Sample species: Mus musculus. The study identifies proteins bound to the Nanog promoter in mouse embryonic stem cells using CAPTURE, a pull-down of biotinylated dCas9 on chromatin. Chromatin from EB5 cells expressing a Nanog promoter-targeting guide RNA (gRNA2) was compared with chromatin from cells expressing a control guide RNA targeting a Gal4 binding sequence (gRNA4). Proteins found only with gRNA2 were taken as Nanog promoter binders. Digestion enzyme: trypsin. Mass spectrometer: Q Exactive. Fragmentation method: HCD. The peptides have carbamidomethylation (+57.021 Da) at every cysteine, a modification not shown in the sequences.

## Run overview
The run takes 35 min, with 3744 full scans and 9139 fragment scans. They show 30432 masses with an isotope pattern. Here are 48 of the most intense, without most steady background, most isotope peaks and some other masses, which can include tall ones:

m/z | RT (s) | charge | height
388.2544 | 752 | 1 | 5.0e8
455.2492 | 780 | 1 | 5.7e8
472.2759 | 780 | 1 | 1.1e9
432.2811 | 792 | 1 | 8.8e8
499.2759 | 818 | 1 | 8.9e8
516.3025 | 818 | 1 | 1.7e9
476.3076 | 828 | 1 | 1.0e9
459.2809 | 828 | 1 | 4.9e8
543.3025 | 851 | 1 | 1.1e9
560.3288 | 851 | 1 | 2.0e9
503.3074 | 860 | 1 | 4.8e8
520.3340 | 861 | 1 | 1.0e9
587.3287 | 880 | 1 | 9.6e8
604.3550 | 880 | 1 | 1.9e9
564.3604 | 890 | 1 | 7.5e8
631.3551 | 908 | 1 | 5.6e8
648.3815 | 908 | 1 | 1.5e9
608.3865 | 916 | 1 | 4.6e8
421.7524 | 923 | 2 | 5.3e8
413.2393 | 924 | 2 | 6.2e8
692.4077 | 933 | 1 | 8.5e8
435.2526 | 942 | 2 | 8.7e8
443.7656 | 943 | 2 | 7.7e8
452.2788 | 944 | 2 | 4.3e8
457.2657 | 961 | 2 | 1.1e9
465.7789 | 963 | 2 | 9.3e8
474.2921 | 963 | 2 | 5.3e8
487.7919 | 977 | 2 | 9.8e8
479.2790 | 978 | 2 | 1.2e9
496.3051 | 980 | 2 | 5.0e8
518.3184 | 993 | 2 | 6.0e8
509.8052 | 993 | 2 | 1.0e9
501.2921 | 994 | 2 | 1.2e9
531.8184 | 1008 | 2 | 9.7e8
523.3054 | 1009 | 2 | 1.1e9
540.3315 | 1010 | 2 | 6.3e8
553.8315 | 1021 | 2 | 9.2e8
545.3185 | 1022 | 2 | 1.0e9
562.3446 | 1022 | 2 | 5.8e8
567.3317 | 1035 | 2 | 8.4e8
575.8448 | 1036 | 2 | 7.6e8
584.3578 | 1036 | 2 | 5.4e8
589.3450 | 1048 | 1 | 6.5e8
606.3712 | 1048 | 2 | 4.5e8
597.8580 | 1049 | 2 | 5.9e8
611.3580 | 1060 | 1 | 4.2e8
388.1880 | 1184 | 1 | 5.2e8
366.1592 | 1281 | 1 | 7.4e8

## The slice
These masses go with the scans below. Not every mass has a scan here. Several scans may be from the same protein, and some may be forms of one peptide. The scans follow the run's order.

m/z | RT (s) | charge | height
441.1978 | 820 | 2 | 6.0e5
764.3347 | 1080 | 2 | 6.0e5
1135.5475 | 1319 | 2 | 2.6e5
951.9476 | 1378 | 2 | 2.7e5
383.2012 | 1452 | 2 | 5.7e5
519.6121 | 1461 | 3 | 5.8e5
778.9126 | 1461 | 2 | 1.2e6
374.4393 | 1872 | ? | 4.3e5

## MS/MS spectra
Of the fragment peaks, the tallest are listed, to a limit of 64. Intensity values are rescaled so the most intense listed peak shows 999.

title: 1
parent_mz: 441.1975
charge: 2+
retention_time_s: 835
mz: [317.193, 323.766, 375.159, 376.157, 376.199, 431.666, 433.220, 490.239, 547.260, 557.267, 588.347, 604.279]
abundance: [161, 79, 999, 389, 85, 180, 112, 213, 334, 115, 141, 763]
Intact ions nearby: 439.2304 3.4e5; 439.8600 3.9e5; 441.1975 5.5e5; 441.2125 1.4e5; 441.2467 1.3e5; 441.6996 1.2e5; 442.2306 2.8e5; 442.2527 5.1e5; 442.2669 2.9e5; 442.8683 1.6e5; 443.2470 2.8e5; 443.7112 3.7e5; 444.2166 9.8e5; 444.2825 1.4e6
Best match: GGYGGGGGGSR
Chance of being right: 99%
Protein: Heterogeneous nuclear ribonucleoprotein A3 (Hnrnpa3, Q8BG05)
Annotated peaks: [(376.199, "y4"), (433.220, "y5"), (490.239, "y6"), (547.260, "y7"), (604.279, "y8")]

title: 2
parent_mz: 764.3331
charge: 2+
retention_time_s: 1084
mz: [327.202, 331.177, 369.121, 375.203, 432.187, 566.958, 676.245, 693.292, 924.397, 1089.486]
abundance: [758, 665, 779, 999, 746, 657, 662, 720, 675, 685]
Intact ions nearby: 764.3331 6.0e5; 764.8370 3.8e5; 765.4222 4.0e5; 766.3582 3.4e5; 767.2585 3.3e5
Best match: AASADSTTEGTPTDGF
Chance of being right: 60%
Protein: Core histone macro-H2A.1 (Macroh2a1, Q9QZQ8), if the peptide is right
Annotated peaks: [(924.397, "y9"), (1089.486, "b12")]

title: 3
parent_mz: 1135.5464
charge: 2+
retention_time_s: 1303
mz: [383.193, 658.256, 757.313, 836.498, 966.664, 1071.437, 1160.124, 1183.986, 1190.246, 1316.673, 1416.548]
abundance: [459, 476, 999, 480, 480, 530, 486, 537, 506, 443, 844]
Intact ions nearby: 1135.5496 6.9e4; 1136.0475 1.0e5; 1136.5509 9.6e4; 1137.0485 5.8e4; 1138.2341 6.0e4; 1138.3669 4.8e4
Best match: DCVGPEVENACANPAAGTVILL
Chance of being right: 60%
Protein: Phosphoglycerate kinase 1 (Pgk1, P09411), if the peptide is right
Annotated peaks: [(383.193, "internal VGPE"), (658.256, "b6"), (757.313, "b7"), (1071.437, "b10"), (1416.548, "b13")]

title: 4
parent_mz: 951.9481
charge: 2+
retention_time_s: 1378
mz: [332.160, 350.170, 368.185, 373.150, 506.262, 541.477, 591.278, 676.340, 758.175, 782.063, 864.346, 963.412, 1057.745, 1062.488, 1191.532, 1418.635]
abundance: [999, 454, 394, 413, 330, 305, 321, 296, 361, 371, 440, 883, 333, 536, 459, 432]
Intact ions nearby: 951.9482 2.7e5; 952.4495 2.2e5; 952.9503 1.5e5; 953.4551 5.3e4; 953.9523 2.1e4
Best match: WGEAGAEYVVESTGVFTT
Chance of being right: 90%
Protein: Glyceraldehyde-3-phosphate dehydrogenase (Gapdh, P16858)
Annotated peaks: [(350.170, "y3-18"), (368.185, "y3"), (373.150, "b3"), (506.262, "y5-18"), (864.346, "b8"), (963.412, "b9"), (1062.488, "b10"), (1191.532, "b11"), (1418.635, "b14-18")]

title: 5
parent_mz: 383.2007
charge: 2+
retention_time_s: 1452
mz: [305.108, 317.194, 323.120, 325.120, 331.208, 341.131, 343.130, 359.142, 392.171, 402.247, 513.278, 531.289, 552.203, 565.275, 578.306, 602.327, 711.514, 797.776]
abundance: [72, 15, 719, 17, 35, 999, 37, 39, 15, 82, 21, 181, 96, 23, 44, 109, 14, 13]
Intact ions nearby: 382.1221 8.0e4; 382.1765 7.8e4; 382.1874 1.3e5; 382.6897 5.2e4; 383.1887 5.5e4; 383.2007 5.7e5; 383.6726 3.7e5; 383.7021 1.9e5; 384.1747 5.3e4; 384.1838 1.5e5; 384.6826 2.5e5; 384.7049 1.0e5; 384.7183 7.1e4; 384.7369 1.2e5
Best match: YAEAVGR
Chance of being right: 99%
Protein: Phosphoglycerate kinase 1 (Pgk1, P09411)
Annotated peaks: [(331.208, "y3"), (402.247, "y4"), (513.278, "y5-18"), (531.289, "y5"), (602.327, "y6")]

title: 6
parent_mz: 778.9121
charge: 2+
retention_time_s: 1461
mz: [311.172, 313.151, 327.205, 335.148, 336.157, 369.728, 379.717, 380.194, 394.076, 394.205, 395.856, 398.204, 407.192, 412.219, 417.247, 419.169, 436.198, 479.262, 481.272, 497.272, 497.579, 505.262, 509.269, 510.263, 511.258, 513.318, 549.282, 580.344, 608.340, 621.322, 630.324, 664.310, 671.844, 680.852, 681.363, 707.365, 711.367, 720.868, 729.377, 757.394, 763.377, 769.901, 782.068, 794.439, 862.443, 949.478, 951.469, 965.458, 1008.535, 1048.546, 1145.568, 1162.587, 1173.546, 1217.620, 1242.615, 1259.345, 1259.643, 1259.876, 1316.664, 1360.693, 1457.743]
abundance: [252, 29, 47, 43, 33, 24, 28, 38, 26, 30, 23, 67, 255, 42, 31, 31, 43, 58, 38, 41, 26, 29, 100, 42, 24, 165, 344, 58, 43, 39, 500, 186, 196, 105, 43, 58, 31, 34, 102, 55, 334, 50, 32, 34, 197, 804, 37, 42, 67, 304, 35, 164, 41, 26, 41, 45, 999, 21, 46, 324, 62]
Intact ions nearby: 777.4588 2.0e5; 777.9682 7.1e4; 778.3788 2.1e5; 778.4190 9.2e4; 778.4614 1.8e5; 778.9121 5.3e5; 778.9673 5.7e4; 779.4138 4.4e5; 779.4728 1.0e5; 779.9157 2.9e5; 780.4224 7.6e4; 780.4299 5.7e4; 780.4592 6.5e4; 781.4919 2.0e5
Best match: VPTPNVSVVDLTCR
Chance of being right: 99%
Protein: Glyceraldehyde-3-phosphate dehydrogenase (Gapdh, P16858) (or a close relative)
Annotated peaks: [(311.172, "internal PNV"), (313.151, "internal TPN"), (335.148, "y2"), (398.204, "internal PNVS"), (412.219, "internal TPNV"), (419.169, "y3-17"), (436.198, "y3"), (497.272, "internal PNVSV"), (509.269, "b5"), (549.282, "y4"), (580.344, "a6"), (608.340, "b6"), (621.322, "y11-18^2"), (630.324, "y11^2"), (664.310, "y5"), (671.844, "y12-18^2"), (680.852, "y12^2"), (720.868, "y13-17^2"), (729.377, "y13^2"), (763.377, "y6"), (769.901, "parent-18^2"), (794.439, "b8"), (862.443, "y7"), (949.478, "y8"), (1008.535, "b10"), (1048.546, "y9"), (1145.568, "y10-17"), (1162.587, "y10"), (1242.615, "y11-17"), (1259.643, "y11"), (1360.693, "y12"), (1457.743, "y13")]

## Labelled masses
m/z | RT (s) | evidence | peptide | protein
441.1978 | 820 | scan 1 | GGYGGGGGGSR | Hnrnpa3
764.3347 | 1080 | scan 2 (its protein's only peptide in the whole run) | AASADSTTEGTPTDGF (uncertain) | Macroh2a1, if the peptide is right (rests on one peptide)
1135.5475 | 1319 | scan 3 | DCVGPEVENACANPAAGTVILL (uncertain) | Pgk1, if the peptide is right
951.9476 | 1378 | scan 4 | WGEAGAEYVVESTGVFTT | Gapdh
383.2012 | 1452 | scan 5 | YAEAVGR | Pgk1
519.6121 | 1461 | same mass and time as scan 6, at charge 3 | VPTPNVSVVDLTCR | Gapdh (or a close relative)
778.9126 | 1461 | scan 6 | VPTPNVSVVDLTCR | Gapdh (or a close relative)
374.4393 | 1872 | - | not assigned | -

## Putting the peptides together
- Scans 4 and 6: 2 peptides of Glyceraldehyde-3-phosphate dehydrogenase (Gapdh, P16858). These scans cover residues 85-102 and 233-246 of its 333 residues. 1 of the peptides could also come from a close relative.